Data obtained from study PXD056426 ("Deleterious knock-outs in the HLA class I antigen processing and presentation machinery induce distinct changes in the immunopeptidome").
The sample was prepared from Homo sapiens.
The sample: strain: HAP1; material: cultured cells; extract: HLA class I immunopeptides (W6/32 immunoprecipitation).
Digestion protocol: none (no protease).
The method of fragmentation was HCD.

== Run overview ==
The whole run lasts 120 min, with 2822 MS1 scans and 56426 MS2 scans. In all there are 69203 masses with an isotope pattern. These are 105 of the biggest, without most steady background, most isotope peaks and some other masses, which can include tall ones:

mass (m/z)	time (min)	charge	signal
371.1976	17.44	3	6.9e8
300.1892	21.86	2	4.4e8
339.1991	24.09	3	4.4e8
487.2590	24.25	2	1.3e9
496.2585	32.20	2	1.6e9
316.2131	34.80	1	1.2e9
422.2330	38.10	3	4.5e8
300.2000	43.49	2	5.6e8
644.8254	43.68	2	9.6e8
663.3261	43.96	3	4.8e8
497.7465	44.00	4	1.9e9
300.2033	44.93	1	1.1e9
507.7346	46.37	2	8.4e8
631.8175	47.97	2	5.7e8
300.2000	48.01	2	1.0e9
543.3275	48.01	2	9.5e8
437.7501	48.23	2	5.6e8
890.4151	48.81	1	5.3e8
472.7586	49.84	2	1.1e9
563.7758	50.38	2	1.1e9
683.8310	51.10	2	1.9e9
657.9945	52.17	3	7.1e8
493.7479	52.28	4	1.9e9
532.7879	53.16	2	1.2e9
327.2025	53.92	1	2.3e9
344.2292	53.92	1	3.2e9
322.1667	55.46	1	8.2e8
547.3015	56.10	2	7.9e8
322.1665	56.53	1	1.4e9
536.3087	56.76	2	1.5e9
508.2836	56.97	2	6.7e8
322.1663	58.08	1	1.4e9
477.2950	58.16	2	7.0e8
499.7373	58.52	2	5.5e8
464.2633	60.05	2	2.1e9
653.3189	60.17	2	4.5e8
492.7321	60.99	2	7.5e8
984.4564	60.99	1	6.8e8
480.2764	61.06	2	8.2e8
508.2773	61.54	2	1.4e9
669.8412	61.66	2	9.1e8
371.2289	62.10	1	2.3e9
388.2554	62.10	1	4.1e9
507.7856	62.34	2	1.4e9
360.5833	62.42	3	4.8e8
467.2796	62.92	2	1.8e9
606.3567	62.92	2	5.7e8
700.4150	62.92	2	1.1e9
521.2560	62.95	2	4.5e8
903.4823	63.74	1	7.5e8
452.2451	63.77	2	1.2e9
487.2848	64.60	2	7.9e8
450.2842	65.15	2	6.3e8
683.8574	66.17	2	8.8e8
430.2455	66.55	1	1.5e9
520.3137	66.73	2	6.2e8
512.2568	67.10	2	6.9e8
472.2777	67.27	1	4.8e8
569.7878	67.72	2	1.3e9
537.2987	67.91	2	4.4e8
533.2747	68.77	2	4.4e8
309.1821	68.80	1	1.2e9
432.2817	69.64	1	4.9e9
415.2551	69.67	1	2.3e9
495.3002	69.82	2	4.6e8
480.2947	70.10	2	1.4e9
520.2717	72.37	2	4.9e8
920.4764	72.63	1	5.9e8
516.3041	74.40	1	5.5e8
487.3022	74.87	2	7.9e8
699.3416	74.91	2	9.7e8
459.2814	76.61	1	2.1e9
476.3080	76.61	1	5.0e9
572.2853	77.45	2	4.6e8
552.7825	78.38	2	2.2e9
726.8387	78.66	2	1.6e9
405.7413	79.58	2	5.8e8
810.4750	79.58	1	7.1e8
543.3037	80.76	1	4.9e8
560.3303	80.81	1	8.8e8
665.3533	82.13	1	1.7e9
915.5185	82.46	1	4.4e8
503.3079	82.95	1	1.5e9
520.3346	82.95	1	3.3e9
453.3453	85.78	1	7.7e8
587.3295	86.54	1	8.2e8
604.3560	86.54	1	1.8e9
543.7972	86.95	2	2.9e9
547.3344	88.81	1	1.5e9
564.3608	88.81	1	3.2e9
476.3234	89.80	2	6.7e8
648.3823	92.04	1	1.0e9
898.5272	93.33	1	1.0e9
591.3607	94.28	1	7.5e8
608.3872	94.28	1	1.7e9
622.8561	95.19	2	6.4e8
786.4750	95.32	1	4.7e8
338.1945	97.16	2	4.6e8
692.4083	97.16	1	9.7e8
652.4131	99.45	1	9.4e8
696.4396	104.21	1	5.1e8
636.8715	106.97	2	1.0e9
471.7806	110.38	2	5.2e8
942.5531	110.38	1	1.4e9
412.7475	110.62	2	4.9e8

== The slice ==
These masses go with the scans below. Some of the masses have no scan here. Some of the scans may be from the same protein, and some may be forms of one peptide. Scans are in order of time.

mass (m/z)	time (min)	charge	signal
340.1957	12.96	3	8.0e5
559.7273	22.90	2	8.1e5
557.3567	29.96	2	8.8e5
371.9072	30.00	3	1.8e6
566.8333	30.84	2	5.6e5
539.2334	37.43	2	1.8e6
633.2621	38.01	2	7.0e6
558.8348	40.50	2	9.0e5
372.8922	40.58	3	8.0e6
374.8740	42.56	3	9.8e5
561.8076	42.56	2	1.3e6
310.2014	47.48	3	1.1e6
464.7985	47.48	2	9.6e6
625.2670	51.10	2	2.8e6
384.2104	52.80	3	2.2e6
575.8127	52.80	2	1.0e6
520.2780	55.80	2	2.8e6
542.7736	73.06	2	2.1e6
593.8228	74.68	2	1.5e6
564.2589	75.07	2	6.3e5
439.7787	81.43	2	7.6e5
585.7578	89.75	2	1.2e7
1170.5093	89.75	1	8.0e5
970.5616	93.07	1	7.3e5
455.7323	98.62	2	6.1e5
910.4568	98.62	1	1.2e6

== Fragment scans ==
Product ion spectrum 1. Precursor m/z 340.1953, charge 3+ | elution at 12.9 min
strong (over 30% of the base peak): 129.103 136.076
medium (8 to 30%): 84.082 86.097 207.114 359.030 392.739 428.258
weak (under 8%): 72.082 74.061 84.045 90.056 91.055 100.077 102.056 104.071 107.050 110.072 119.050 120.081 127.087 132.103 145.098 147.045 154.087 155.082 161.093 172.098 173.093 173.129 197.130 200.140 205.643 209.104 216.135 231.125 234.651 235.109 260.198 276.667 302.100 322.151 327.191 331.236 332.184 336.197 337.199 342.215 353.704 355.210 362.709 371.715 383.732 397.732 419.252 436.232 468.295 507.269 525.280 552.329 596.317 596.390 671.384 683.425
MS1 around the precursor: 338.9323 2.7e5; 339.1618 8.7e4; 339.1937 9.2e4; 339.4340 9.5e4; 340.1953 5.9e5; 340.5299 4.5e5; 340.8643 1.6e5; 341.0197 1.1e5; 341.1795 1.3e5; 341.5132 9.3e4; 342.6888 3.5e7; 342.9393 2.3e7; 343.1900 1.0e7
Call: YATSKHAKI 0.99
Source protein: G2/mitotic-specific cyclin-B1 (CCNB1, P14635)
Ions assigned: {"imm(Y)": 136.076, "imm(L/I)": 86.097, "a2+": 207.114, "imm(K-NH3)": 84.082, "y7++": 392.739, "y8++": 428.258, "int AT-CO": 145.098, "y1+": 132.103, "int AT": 173.093, "imm(T)": 74.061, "imm(H)": 110.072, "y8-H2O++": 419.252, "int HA": 209.104, "y2+": 260.198, "y4+": 468.295, "y6+": 683.425, "b2+": 235.109, "int KHA": 337.199, "int AK": 200.140, "y6++": 342.215, "int SK": 216.135, "y3+": 331.236, "y4++": 234.651, "y5+": 596.390, "y7-H2O++": 383.732, "int AT-H2O": 155.082}

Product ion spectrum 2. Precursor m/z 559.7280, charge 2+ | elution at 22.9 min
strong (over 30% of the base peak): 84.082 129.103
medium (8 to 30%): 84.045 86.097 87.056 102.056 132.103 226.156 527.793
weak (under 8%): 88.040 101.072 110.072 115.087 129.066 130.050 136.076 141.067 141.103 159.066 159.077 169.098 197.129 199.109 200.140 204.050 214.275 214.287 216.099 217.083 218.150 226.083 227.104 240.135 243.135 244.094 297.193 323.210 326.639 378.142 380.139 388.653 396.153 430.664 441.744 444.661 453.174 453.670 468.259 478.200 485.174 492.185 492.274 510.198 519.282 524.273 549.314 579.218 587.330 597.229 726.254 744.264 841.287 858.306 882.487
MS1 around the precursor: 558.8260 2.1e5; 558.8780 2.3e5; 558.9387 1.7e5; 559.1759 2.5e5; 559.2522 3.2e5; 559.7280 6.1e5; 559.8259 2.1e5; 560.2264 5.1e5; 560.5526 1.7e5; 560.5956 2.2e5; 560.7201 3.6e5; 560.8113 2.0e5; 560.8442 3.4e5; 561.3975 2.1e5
Call: EEHNSM[Oxidation]NEL 0.99
Source protein: Nucleolar and spindle-associated protein 1 (NUSAP1, Q9BXS6)
Ions assigned: {"a1+": 102.056, "imm(L/I)": 86.097, "imm(E-H2O)": 84.045, "imm(N)": 87.056, "y1+": 132.103, "y2-H2O+": 243.135, "imm(H)": 110.072, "b6+": 744.264, "b5-H2O+": 579.218, "b6-H2O+": 726.254, "b4-H2O+": 492.185, "b3-H2O+": 378.142, "b7+": 858.306, "b5+": 597.229, "b4+": 510.198, "b3+": 396.153, "b8-H2O++": 485.174, "b7-NH3+": 841.287}

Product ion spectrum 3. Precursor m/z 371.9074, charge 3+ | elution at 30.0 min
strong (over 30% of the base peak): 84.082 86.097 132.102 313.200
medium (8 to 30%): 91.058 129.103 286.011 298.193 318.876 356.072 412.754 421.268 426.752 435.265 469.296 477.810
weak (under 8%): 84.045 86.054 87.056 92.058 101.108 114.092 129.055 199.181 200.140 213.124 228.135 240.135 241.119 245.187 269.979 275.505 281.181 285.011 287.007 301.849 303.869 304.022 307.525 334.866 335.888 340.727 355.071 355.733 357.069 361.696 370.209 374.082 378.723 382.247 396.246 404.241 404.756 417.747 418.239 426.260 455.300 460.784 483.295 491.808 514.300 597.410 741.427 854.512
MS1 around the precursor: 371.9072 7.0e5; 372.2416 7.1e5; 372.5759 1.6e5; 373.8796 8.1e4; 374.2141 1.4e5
Call: KEQKKNILL 0.99
Source protein: E1A-binding protein p400 (EP400, Q96L91)
Ions assigned: {"imm(L/I)": 86.097, "y1+": 132.102, "imm(K-NH3)": 84.082, "b7++": 435.265, "b7-NH3++": 426.752, "b8++": 491.808, "b2-H2O+": 240.135, "b8-NH3++": 483.295, "b6-NH3++": 370.209, "b6++": 378.723, "y2+": 245.187, "b2-NH3+": 241.119, "b7-H2O++": 426.260, "y1-H2O+": 114.092, "a1+": 101.108, "imm(N)": 87.056, "b4+": 514.300, "imm(E-H2O)": 84.045}

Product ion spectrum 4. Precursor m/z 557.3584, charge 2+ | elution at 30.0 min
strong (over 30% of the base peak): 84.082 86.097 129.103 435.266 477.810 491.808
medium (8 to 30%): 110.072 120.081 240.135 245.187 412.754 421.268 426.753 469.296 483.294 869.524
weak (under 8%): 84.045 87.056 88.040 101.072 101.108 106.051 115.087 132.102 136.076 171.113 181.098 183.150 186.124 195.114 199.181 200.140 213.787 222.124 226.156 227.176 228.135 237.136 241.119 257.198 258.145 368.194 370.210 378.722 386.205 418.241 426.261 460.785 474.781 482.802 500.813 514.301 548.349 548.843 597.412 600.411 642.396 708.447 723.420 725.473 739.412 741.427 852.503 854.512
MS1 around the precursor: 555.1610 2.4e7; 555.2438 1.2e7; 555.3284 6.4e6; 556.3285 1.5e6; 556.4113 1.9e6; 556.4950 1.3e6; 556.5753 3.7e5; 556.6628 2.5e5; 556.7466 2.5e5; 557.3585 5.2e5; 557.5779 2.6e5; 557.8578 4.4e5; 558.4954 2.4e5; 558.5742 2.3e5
The same neutral mass as scan 3, at another charge and at about the same time. Recurring here: scan 3's b4+, b6++, b7++, b8++, y1+ and y2+.
Call: KEQKKNILL 0.99
Source protein: E1A-binding protein p400 (EP400, Q96L91)
Ions assigned: {"imm(K-NH3)": 84.082, "b8++": 491.808, "imm(L/I)": 86.097, "b7++": 435.266, "b2-H2O+": 240.135, "b8-NH3++": 483.294, "y2+": 245.187, "b7-NH3++": 426.753, "b7+": 869.524, "parent-NH3++": 548.843, "a1+": 101.108, "b4+": 514.301, "imm(N)": 87.056, "y1+": 132.102, "imm(E-H2O)": 84.045, "b6++": 378.722, "b3+": 386.205, "b6-NH3++": 370.210, "b5+": 642.396, "parent-H2O++": 548.349, "b7-H2O++": 426.261, "b2+": 258.145, "b3-H2O+": 368.194, "b7-NH3+": 852.503, "y2-H2O+": 227.176, "y5+": 600.411, "imm(Q)": 101.072, "b8-H2O++": 482.802, "b2-NH3+": 241.119, "b6-NH3+": 739.412}

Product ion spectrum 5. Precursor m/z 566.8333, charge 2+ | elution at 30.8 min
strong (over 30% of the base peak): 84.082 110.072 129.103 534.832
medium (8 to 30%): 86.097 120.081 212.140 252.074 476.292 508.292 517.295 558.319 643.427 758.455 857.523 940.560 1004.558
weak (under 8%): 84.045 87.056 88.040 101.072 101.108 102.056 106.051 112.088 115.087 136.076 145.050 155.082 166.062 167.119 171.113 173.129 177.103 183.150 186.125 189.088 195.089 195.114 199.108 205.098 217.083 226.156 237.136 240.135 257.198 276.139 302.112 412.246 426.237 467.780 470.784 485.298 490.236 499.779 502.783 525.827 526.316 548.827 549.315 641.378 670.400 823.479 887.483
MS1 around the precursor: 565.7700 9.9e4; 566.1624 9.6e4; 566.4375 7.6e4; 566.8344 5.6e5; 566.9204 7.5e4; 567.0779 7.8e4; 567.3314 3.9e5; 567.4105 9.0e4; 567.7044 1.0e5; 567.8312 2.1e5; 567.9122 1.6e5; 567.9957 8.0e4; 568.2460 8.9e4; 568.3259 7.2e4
Call: KM[Oxidation]VDLRGAKV 0.99
Source protein: Dachshund homolog 1 (DACH1, Q9UI36)
Ions assigned: {"imm(K-NH3)": 84.082, "parent-CH4SO++": 534.832, "y8+": 857.523, "y6+": 643.427, "parent-NH3++": 558.319, "y9-CH4SO+": 940.560, "b9++": 508.292, "y7+": 758.455, "imm(L/I)": 86.097, "y9+": 1004.558, "b2-CH4SO+": 212.140, "y9++": 502.783, "a1+": 101.108, "y9-CH4SO++": 470.784, "b4+": 490.236, "b2+": 276.139, "b8-CH4SO+": 823.479, "b9-NH3++": 499.779, "imm(R-NH3)": 112.088, "b8+": 887.483, "b4-CH4SO+": 426.237, "imm(D)": 88.040}

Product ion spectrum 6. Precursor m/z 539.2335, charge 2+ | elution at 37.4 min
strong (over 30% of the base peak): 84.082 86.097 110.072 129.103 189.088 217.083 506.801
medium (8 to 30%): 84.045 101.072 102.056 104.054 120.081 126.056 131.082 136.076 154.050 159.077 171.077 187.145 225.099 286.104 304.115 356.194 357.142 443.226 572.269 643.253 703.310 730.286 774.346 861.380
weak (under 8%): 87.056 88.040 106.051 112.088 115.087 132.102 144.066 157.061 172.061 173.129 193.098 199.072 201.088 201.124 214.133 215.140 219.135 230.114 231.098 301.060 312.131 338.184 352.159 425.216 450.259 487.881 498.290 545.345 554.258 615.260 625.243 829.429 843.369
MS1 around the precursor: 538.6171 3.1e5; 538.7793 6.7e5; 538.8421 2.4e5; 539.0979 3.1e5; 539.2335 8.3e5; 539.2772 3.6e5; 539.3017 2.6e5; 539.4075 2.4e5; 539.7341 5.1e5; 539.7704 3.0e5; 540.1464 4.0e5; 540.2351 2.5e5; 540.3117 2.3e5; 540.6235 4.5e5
Call: SESAMESHSL 0.99
Source protein: Ankyrin repeat domain-containing protein 46 (ANKRD46, Q86W74)
Ions assigned: {"a2+": 189.088, "b2+": 217.083, "imm(L/I)": 86.097, "imm(H)": 110.072, "y8+": 861.380, "y3+": 356.194, "int SH": 225.099, "y6+": 703.310, "imm(E-H2O)": 84.045, "b3-H2O+": 286.104, "imm(M)": 104.054, "y4+": 443.226, "b3+": 304.115, "y5+": 572.269, "imm(E)": 102.056, "int SA-CO": 131.082, "b4-H2O+": 357.142, "int SA": 159.077, "y7+": 774.346, "y8-H2O+": 843.369, "y3-H2O+": 338.184, "y2-H2O+": 201.124, "y4-H2O+": 425.216, "y1+": 132.102, "y5-H2O+": 554.258, "b2-H2O+": 199.072, "y6++": 352.159, "y2+": 219.135, "int SHS": 312.131}

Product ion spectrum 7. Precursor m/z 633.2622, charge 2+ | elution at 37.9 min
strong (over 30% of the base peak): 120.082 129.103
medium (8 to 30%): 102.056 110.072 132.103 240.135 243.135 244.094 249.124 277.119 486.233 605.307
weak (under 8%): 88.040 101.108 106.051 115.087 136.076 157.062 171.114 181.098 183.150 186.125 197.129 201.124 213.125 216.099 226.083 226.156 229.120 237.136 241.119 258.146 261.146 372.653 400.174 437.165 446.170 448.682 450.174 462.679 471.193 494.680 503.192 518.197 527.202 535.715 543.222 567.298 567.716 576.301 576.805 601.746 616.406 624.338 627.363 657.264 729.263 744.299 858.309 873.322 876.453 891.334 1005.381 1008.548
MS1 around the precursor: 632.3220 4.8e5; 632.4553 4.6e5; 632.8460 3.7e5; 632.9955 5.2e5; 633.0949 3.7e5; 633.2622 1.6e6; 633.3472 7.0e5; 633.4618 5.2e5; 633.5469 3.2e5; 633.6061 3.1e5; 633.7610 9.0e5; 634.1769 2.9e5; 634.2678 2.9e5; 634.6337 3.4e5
Relative to scan 2, this peptide measures about 147.07 Da heavier. Shared peaks include that scan's y1+. Moved by the same mass: that scan's b3+ to 543.222 (b4+ here), b4+ to 657.264 (b5+ here), b5+ to 744.299 (b6+ here), b6+ to 891.334 (b7+ here), b7+ to 1005.381 (b8+ here).
Call: FEEHNSM[Oxidation]NEL 0.99
Source protein: Nucleolar and spindle-associated protein 1 (NUSAP1, Q9BXS6)
Ions assigned: {"imm(F)": 120.082, "imm(H)": 110.072, "y2-H2O+": 243.135, "imm(E)": 102.056, "a2+": 249.124, "y1+": 132.103, "b2+": 277.119, "b7+": 891.334, "b6+": 744.299, "b8+": 1005.381, "b4+": 543.222, "b5+": 657.264, "b7++": 446.170, "y2+": 261.146, "b7-H2O+": 873.322, "b7-H2O++": 437.165, "b8++": 503.192, "b6++": 372.653, "b9++": 567.716, "b8-NH3++": 494.680}

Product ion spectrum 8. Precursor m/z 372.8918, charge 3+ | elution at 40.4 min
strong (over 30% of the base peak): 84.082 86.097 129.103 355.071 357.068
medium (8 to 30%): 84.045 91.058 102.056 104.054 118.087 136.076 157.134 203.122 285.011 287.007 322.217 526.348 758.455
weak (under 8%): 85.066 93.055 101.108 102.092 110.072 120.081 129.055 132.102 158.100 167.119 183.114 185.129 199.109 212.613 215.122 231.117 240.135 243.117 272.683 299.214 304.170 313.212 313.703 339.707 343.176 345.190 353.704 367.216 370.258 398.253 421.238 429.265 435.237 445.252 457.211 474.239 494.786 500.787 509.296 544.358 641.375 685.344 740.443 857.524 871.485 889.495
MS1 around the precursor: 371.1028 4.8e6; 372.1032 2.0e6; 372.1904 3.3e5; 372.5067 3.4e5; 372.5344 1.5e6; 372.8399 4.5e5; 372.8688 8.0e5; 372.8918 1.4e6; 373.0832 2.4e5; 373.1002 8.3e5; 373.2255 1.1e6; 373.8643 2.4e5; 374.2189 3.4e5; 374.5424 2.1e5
Compared with scan 5, this peptide measures about 16.00 Da lighter. Shared peaks include scan 5's y7+ and y8+. Shifted by that mass, divided by the ion's charge: scan 5's b4+ to 474.239, b8+ to 871.485, y9++ to 494.786.
Call: KMVDLRGAKV 0.99
Source protein: Dachshund homolog 1 (DACH1, Q9UI36)
Ions assigned: {"imm(K-NH3)": 84.082, "imm(L/I)": 86.097, "y1+": 118.087, "y6++": 322.217, "imm(M)": 104.054, "y7+": 758.455, "y9++": 494.786, "a1+": 101.108, "int LRGA": 398.253, "y6-NH3++": 313.703, "b2-NH3+": 243.117, "b4-NH3+": 457.211, "b4+": 474.239, "y7-H2O+": 740.443, "y8++": 429.265, "b8+": 871.485, "parent-NH3+++": 367.216, "y8+": 857.524}

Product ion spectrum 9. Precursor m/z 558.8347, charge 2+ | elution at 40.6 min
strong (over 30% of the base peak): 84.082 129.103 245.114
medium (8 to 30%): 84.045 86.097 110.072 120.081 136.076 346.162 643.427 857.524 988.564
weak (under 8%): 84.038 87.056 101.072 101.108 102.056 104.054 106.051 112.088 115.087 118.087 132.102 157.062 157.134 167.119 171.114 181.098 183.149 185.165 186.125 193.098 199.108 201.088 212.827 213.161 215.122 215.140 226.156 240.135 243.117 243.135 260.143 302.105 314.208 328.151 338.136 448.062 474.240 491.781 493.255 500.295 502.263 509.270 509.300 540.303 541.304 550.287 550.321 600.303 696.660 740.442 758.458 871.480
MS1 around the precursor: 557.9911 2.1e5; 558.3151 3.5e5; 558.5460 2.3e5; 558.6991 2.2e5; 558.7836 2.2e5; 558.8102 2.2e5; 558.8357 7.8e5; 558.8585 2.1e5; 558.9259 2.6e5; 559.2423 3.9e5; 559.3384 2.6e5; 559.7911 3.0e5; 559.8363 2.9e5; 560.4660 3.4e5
The same neutral mass as scan 8, at another charge and at about the same time. The peaks in common include scan 8's b4+, b8+, y1+, y7+ and y8+.
Call: KMVDLRGAKV 0.99
Source protein: Dachshund homolog 1 (DACH1, Q9UI36)
Ions assigned: {"imm(K-NH3)": 84.082, "imm(L/I)": 86.097, "y8+": 857.524, "y9+": 988.564, "y6+": 643.427, "y7+": 758.458, "a1+": 101.108, "b9++": 500.295, "parent-NH3++": 550.321, "b8+": 871.480, "y7-H2O+": 740.442, "b2+": 260.143, "imm(M)": 104.054, "imm(R-NH3)": 112.088, "b2-NH3+": 243.117, "b9-NH3++": 491.781, "b4+": 474.240, "y1+": 118.087}

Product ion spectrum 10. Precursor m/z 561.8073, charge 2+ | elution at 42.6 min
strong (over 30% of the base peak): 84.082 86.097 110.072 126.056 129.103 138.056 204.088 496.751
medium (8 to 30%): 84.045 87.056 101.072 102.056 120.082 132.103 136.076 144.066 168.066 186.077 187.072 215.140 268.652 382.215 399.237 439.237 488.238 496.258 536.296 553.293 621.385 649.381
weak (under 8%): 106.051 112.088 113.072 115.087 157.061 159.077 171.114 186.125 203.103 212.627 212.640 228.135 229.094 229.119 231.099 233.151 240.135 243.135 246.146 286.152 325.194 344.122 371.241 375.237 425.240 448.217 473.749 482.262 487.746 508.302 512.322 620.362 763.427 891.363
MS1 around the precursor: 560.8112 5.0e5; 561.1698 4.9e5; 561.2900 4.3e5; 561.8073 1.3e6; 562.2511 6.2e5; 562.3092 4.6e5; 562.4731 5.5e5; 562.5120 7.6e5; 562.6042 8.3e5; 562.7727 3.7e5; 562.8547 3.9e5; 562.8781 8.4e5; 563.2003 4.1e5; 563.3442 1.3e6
Call: RELHLNNNL 0.99
Source protein: CCR4-NOT transcription complex subunit 6 (CNOT6, Q9ULM6)
Ions assigned: {"imm(L/I)": 86.097, "imm(H)": 110.072, "b4+": 536.296, "imm(E-H2O)": 84.045, "b6++": 382.215, "y1+": 132.103, "b7++": 439.237, "b4++": 268.652, "b5+": 649.381, "b8++": 496.258, "imm(E)": 102.056, "a5+": 621.385, "b3+": 399.237, "parent-NH3++": 553.293, "imm(N)": 87.056, "b5++": 325.194, "b8-NH3++": 487.746, "b6+": 763.427, "b2+": 286.152, "y2-H2O+": 228.135, "a4+": 508.302, "imm(R-NH3)": 112.088, "y2+": 246.146, "y2-NH3+": 229.119, "a3+": 371.241}

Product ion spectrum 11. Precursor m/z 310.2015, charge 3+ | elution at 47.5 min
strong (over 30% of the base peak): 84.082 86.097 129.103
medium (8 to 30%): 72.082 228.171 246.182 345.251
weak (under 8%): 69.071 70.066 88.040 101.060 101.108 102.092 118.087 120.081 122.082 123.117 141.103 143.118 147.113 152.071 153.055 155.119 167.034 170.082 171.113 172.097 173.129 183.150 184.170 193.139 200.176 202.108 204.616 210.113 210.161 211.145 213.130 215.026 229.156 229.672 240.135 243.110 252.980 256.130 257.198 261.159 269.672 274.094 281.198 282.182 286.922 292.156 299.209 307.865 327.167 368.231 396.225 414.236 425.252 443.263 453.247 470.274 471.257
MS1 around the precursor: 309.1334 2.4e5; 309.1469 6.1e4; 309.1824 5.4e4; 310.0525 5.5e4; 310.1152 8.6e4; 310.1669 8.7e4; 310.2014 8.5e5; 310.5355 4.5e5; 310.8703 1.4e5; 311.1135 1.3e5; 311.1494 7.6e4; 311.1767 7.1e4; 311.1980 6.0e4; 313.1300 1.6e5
Call: KVADGLVKV 0.99
Source protein: Dynactin subunit 3 (DCTN3, O75935)
Ions assigned: {"imm(L/I)": 86.097, "imm(K-NH3)": 84.082, "y2+": 246.182, "b2+": 228.171, "y3+": 345.251, "imm(V)": 72.082, "b5+": 471.257, "b3+": 299.209, "imm(D)": 88.040, "int VA-CO": 143.118, "b3-H2O++": 141.103, "y2-NH3+": 229.156, "y3++": 173.129, "b5-H2O+": 453.247, "a5+": 443.263, "a1+": 101.108, "b4+": 414.236, "b3-H2O+": 281.198, "b2-NH3+": 211.145, "b4-H2O+": 396.225, "b2-H2O+": 210.161, "int VA": 171.113, "y4++": 229.672, "b3-NH3+": 282.182, "y1+": 118.087, "a2+": 200.176}

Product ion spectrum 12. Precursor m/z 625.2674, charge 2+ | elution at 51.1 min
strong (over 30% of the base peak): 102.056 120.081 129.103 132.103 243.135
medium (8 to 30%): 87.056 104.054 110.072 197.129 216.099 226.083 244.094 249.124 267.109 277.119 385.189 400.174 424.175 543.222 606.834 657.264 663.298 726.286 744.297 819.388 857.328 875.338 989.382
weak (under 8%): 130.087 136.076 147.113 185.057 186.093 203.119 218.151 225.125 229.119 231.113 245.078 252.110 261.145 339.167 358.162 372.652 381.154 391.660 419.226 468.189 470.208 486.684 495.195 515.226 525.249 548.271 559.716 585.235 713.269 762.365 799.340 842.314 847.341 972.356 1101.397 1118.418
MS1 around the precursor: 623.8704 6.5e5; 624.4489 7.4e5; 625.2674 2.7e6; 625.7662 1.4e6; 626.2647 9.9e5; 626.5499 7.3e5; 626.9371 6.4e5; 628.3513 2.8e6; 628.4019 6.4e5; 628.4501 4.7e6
Relative to scan 7, this peptide measures about 15.99 Da lighter. Recurring here: scan 7's b2+, b4+, b5+, b6+, b6++, y1+ and y2+. Moved by the same mass, divided by the ion's charge: scan 7's b7+ to 875.338, b8+ to 989.382, b8++ to 495.195, b9++ to 559.716.
Call: FEEHNSMNEL 0.99
Source protein: Nucleolar and spindle-associated protein 1 (NUSAP1, Q9BXS6)
Ions assigned: {"imm(F)": 120.081, "imm(E)": 102.056, "y2-H2O+": 243.135, "y1+": 132.103, "a2+": 249.124, "imm(H)": 110.072, "int NE": 244.094, "b6+": 744.297, "imm(N)": 87.056, "imm(M)": 104.054, "b8+": 989.382, "int NE-H2O": 226.083, "b7+": 875.338, "b2+": 277.119, "int NE-CO": 216.099, "b5+": 657.264, "b4+": 543.222, "b7-H2O+": 857.328, "b6-H2O+": 726.286, "int EH": 267.109, "b8-NH3+": 972.356, "int HN": 252.110, "b9+": 1118.418, "b6++": 372.652, "b9++": 559.716, "a4+": 515.226, "b8++": 495.195, "y2+": 261.145, "b9-NH3+": 1101.397, "int EHN": 381.154, "b8-NH3++": 486.684, "int EHNS": 468.189, "a7+": 847.341, "y3-NH3+": 358.162}

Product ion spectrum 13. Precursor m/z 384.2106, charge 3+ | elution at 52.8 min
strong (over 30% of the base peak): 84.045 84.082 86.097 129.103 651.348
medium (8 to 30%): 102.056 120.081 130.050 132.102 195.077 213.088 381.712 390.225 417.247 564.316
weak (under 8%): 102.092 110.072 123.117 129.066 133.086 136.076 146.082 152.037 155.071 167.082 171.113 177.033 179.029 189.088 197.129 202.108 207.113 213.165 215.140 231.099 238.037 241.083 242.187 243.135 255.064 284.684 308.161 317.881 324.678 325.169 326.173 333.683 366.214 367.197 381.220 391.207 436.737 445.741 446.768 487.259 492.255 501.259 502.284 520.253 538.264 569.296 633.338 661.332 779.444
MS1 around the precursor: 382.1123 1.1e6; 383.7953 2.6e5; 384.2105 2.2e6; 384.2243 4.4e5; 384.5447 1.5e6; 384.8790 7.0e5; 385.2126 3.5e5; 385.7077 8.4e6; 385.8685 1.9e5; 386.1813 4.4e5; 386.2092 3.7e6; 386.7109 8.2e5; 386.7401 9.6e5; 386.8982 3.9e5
Call: EEIKSFREL 0.99
Source protein: Leucine-rich repeat-containing protein 42 (LRRC42, Q9Y546)
Ions assigned: {"imm(L/I)": 86.097, "imm(K-NH3)": 84.082, "y5+": 651.348, "imm(E-H2O)": 84.045, "imm(F)": 120.081, "y6++": 390.225, "y3+": 417.247, "a1+": 102.056, "y4+": 564.316, "y1+": 132.102, "y6-NH3++": 381.712, "b2-H2O+": 241.083, "y8-H2O++": 502.284, "y5-H2O+": 633.338, "y6-H2O++": 381.220, "int IK": 242.187, "y6+": 779.444, "b7-H2O++": 436.737, "y7++": 446.768, "y2-H2O+": 243.135, "int SFRE": 520.253, "b5-H2O+": 569.296, "a2+": 231.099, "b8-H2O++": 501.259, "b7++": 445.741, "int SFR": 391.207}

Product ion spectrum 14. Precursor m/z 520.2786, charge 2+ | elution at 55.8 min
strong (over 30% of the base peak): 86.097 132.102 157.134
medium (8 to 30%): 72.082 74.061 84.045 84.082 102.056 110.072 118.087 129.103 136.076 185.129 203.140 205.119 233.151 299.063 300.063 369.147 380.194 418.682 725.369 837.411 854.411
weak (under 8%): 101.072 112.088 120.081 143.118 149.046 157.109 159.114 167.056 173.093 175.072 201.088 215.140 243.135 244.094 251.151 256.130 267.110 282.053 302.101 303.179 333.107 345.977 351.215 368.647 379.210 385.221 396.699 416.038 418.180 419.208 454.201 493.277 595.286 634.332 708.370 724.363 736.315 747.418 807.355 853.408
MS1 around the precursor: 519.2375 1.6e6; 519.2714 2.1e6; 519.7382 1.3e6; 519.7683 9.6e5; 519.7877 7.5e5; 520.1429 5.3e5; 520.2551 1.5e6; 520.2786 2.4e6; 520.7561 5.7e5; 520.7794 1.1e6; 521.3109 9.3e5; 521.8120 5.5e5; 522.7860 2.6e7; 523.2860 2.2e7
Call: LEHLTNEAL 0.95
Source protein: Leucine-rich repeat-containing protein 42 (LRRC42, Q9Y546)
Ions assigned: {"imm(L/I)": 86.097, "y1+": 132.102, "imm(E)": 102.056, "imm(H)": 110.072, "imm(T)": 74.061, "b7+": 837.411, "y2-H2O+": 185.129, "y2+": 203.140, "b3+": 380.194, "imm(E-H2O)": 84.045, "a2+": 215.140, "b6+": 708.370, "b4+": 493.277, "b2+": 243.135, "b7++": 419.208}

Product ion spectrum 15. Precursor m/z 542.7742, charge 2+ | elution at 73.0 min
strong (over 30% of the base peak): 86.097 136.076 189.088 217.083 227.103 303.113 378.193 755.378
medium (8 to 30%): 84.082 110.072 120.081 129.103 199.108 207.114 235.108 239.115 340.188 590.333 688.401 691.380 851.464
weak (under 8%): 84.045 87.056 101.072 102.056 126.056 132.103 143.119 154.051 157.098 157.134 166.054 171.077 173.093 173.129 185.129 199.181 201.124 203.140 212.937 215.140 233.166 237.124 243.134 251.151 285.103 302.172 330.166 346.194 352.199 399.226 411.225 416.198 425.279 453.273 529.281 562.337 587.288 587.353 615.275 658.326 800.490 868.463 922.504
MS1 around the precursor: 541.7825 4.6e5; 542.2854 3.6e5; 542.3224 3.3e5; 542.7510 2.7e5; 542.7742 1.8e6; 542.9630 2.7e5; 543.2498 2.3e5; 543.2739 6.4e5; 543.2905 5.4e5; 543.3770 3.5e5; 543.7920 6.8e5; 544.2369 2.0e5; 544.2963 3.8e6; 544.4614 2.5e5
Call: SEIPEIIHM[Oxidation] 0.99
Source protein: Vascular endothelial growth factor receptor 1 (FLT1, P17948)
Ions assigned: {"b2+": 217.083, "imm(L/I)": 86.097, "a2+": 189.088, "y2+": 303.113, "y6++": 378.193, "y6+": 755.378, "int PE": 227.103, "int EIP": 340.188, "y6-CH4SO+": 691.380, "imm(H)": 110.072, "int PEIIH": 590.333, "y2-CH4SO+": 239.115, "int PE-CO": 199.108, "y4+": 529.281, "y3+": 416.198, "y6-CH4SO++": 346.194, "int IPEI": 453.273, "y1+": 166.054, "imm(E)": 102.056, "imm(E-H2O)": 84.045, "int IH": 251.151, "y5+": 658.326, "b3+": 330.166, "y3-CH4SO+": 352.199, "a3+": 302.172, "int EI": 243.134, "y2-H2O+": 285.103, "y7+": 868.463, "int EI-CO": 215.140}

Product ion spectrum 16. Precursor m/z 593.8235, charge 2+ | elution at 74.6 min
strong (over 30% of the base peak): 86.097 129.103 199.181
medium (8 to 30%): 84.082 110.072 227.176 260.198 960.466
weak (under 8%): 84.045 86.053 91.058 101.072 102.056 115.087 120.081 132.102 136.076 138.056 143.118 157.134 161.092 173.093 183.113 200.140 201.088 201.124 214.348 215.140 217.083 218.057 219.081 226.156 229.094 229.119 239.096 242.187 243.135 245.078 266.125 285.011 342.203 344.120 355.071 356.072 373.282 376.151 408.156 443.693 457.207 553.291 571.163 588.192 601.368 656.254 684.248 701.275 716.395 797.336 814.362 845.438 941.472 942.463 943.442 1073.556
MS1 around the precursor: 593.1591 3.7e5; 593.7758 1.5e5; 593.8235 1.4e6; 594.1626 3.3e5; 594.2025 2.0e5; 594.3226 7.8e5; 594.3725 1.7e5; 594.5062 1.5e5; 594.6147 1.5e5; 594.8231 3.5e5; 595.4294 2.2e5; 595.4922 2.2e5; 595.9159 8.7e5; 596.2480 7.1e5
Call: LLDEDNNIKL 0.99
Source protein: Hormonally up-regulated neu tumor-associated kinase (HUNK, P57058)
Ions assigned: {"imm(L/I)": 86.097, "a2+": 199.181, "y8+": 960.466, "imm(K-NH3)": 84.082, "b2+": 227.176, "y2+": 260.198, "y1+": 132.102, "y9+": 1073.556, "y7+": 845.438, "y6+": 716.395, "y5+": 601.368, "b3+": 342.203, "imm(E-H2O)": 84.045, "int LD": 229.119, "int LD-CO": 201.124, "imm(E)": 102.056, "int DE": 245.078, "int DNN": 344.120, "y2-H2O+": 242.187, "y8-H2O+": 942.463, "int DNNI": 457.207, "y8-NH3+": 943.442, "b7+": 814.362, "int NN": 229.094, "int DE-CO": 217.083, "y3+": 373.282, "b7-NH3+": 797.336}

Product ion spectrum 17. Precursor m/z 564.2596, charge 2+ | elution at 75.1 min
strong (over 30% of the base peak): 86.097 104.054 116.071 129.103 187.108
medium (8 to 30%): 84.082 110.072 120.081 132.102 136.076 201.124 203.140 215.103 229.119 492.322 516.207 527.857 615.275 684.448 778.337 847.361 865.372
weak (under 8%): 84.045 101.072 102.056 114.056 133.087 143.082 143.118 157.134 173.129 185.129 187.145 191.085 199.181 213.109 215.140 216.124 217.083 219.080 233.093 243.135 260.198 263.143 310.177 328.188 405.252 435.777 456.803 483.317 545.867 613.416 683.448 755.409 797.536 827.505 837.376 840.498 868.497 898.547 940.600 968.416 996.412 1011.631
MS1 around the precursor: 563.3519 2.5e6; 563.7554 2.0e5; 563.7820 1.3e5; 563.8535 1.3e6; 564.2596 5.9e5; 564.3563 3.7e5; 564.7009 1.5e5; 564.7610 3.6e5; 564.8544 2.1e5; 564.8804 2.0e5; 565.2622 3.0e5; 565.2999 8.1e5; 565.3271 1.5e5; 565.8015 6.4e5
Call: REDDVYSML 0.99
Source protein: CTD small phosphatase-like protein (CTDSPL, O15194)
Ions assigned: {"imm(L/I)": 86.097, "imm(M)": 104.054, "y1+": 132.102, "imm(Y)": 136.076, "b7-H2O+": 847.361, "b5+": 615.275, "b7+": 865.372, "b4+": 516.207, "b6+": 778.337, "imm(E-H2O)": 84.045, "imm(E)": 102.056, "y2+": 263.143, "a8+": 968.416, "a7+": 837.376, "b8+": 996.412}

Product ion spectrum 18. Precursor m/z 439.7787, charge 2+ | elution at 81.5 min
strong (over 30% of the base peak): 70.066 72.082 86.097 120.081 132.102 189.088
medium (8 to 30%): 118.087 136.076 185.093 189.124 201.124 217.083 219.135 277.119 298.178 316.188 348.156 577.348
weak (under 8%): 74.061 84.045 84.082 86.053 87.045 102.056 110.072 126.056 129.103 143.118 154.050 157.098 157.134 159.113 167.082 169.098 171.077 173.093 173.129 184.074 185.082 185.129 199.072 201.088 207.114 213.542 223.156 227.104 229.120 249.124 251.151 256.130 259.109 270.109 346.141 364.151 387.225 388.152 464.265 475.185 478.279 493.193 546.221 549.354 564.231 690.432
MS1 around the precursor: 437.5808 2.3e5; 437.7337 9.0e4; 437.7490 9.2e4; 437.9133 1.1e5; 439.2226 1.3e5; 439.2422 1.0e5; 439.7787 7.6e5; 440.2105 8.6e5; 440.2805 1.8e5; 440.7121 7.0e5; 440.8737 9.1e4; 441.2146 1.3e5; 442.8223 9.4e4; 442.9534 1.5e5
Call: HIIGGVIAV 0.95
Source protein: Tetraspanin-31 (TSPAN31, Q12999)
Ions assigned: {"imm(L/I)": 86.097, "imm(V)": 72.082, "y1+": 118.087, "b6+": 577.348, "y2+": 189.124, "b2+": 251.151, "imm(H)": 110.072, "b7+": 690.432, "a2+": 223.156, "a6+": 549.354, "b5+": 478.279}

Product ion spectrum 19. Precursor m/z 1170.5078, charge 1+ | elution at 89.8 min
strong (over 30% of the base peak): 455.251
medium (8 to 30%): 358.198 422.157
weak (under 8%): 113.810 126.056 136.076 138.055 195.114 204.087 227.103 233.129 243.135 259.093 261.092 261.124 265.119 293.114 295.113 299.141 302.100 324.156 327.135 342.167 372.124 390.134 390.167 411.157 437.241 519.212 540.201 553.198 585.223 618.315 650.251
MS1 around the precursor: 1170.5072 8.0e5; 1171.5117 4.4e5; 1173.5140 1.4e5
Call: YEEMYPPEI 0.99
Source protein: G2/mitotic-specific cyclin-B1 (CCNB1, P14635)
Ions assigned: {"y4+": 455.251, "y3+": 358.198, "b3+": 422.157, "imm(Y)": 136.076, "b2+": 293.114, "int PPE": 324.156, "int PE": 227.103, "int YP": 261.124, "y2-H2O+": 243.135, "int YP-CO": 233.129, "int PP": 195.114, "b4+": 553.198, "int EEM": 390.134, "int EE": 259.093, "a2+": 265.119, "y5+": 618.315, "int EM": 261.092, "int EEM-H2O": 372.124, "y4-H2O+": 437.241, "int MY": 295.113}

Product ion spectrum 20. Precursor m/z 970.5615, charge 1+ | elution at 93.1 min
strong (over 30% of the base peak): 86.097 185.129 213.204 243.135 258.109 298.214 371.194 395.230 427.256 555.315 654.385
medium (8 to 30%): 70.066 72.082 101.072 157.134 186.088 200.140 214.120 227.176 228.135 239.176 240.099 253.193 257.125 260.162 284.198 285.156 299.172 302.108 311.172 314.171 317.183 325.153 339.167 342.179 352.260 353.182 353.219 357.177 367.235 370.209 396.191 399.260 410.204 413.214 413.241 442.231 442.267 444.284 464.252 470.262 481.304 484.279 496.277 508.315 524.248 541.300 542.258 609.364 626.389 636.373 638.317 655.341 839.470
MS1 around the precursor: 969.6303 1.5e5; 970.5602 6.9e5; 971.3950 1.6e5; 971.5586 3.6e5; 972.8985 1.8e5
Call: ALLEQVNAL 0.75 or AILEVAGGQL 0.25
Another sequence also explains some of the peaks.
Source protein: Dynactin subunit 3 (DCTN3, O75935), if the peptide is right
Ions assigned (first sequence): {"int LEQ": 371.194, "imm(L/I)": 86.097, "b3+": 298.214, "b2+": 185.129, "b4+": 427.256, "b5+": 555.315, "b6+": 654.385, "int EQV-H2O": 339.167, "imm(Q)": 101.072, "int VNA": 285.156, "int LEQV": 470.262, "b8+": 839.470, "y3-H2O+": 299.172, "a2+": 157.134, "int LLEQ": 484.279, "int QVN": 342.179, "a4+": 399.260, "y6-H2O+": 655.341, "int EQV": 357.177, "b6-H2O+": 636.373, "y3+": 317.183, "a6+": 626.389, "imm(V)": 72.082, "int QVNA": 413.214, "int LEQ-H2O": 353.182}

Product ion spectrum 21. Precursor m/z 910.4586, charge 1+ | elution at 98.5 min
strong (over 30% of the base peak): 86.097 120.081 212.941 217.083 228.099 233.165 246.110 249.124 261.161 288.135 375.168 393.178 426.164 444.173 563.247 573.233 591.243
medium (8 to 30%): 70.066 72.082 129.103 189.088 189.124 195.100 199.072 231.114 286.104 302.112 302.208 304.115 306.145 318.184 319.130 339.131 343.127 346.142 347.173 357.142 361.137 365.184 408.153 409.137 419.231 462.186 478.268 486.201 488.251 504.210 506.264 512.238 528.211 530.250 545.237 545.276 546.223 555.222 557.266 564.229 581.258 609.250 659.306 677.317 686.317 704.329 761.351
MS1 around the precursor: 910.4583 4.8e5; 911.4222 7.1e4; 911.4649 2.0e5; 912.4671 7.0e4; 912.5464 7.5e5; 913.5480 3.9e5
Call: SESGTFLGL 0.99
Source protein: Guanine nucleotide-exchange factor SEC12 (PREB, Q9HCU5)
Ions assigned: {"b6-H2O+": 591.243, "imm(F)": 120.081, "b5-H2O+": 444.173, "b2+": 217.083, "imm(L/I)": 86.097, "int SGT-H2O": 228.099, "int GTF-H2O": 288.135, "int SGT": 246.110, "int SGTF": 393.178, "b7-H2O+": 704.329, "int GTF": 306.145, "b3+": 304.115, "b5+": 462.186, "int GTFL": 419.231, "y3+": 302.208, "b6+": 609.250, "a6+": 581.258, "b4-H2O+": 343.127, "y2+": 189.124, "b4+": 361.137, "a2+": 189.088, "b8-H2O+": 761.351, "int FLG": 318.184}

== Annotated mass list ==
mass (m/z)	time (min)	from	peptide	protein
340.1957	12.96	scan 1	YATSKHAKI	CCNB1
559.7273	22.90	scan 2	EEHNSM[Oxidation]NEL	NUSAP1
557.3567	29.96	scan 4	KEQKKNILL	EP400
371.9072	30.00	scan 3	KEQKKNILL	EP400
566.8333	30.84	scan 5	KM[Oxidation]VDLRGAKV	DACH1
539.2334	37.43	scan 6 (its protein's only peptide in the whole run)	SESAMESHSL	ANKRD46 (rests on one peptide)
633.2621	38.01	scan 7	FEEHNSM[Oxidation]NEL	NUSAP1
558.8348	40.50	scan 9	KMVDLRGAKV	DACH1
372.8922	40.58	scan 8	KMVDLRGAKV	DACH1
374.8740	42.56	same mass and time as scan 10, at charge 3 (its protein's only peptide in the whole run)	RELHLNNNL	CNOT6 (rests on one peptide)
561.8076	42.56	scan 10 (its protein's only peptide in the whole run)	RELHLNNNL	CNOT6 (rests on one peptide)
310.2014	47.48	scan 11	KVADGLVKV	DCTN3
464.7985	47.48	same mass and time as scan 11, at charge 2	KVADGLVKV	DCTN3
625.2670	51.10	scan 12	FEEHNSMNEL	NUSAP1
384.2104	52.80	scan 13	EEIKSFREL	LRRC42
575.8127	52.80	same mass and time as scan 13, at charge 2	EEIKSFREL	LRRC42
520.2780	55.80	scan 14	LEHLTNEAL	LRRC42
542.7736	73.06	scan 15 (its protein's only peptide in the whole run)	SEIPEIIHM[Oxidation]	FLT1 (rests on one peptide)
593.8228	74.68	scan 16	LLDEDNNIKL	HUNK
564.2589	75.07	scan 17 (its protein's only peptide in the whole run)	REDDVYSML	CTDSPL (rests on one peptide)
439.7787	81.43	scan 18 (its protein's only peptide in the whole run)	HIIGGVIAV	TSPAN31 (rests on one peptide)
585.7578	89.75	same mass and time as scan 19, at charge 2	YEEMYPPEI	CCNB1
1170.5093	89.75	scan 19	YEEMYPPEI	CCNB1
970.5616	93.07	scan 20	ALLEQVNAL (uncertain)	DCTN3, if the peptide is right
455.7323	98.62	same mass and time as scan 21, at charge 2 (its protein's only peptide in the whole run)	SESGTFLGL	PREB (rests on one peptide)
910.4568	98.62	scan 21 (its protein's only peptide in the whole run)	SESGTFLGL	PREB (rests on one peptide)

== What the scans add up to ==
- Scans 1 and 19: 2 peptides of G2/mitotic-specific cyclin-B1 (CCNB1, P14635). These scans cover residues 258-266 and 404-412 of its 433 residues.
- Scans 2, 7 and 12: 2 peptides of Nucleolar and spindle-associated protein 1 (NUSAP1, Q9BXS6). These scans cover residues 210-219 of its 441 residues.
- Scans 13 and 14: 2 peptides of Leucine-rich repeat-containing protein 42 (LRRC42, Q9Y546). These scans cover residues 167-175 and 192-200 of its 428 residues.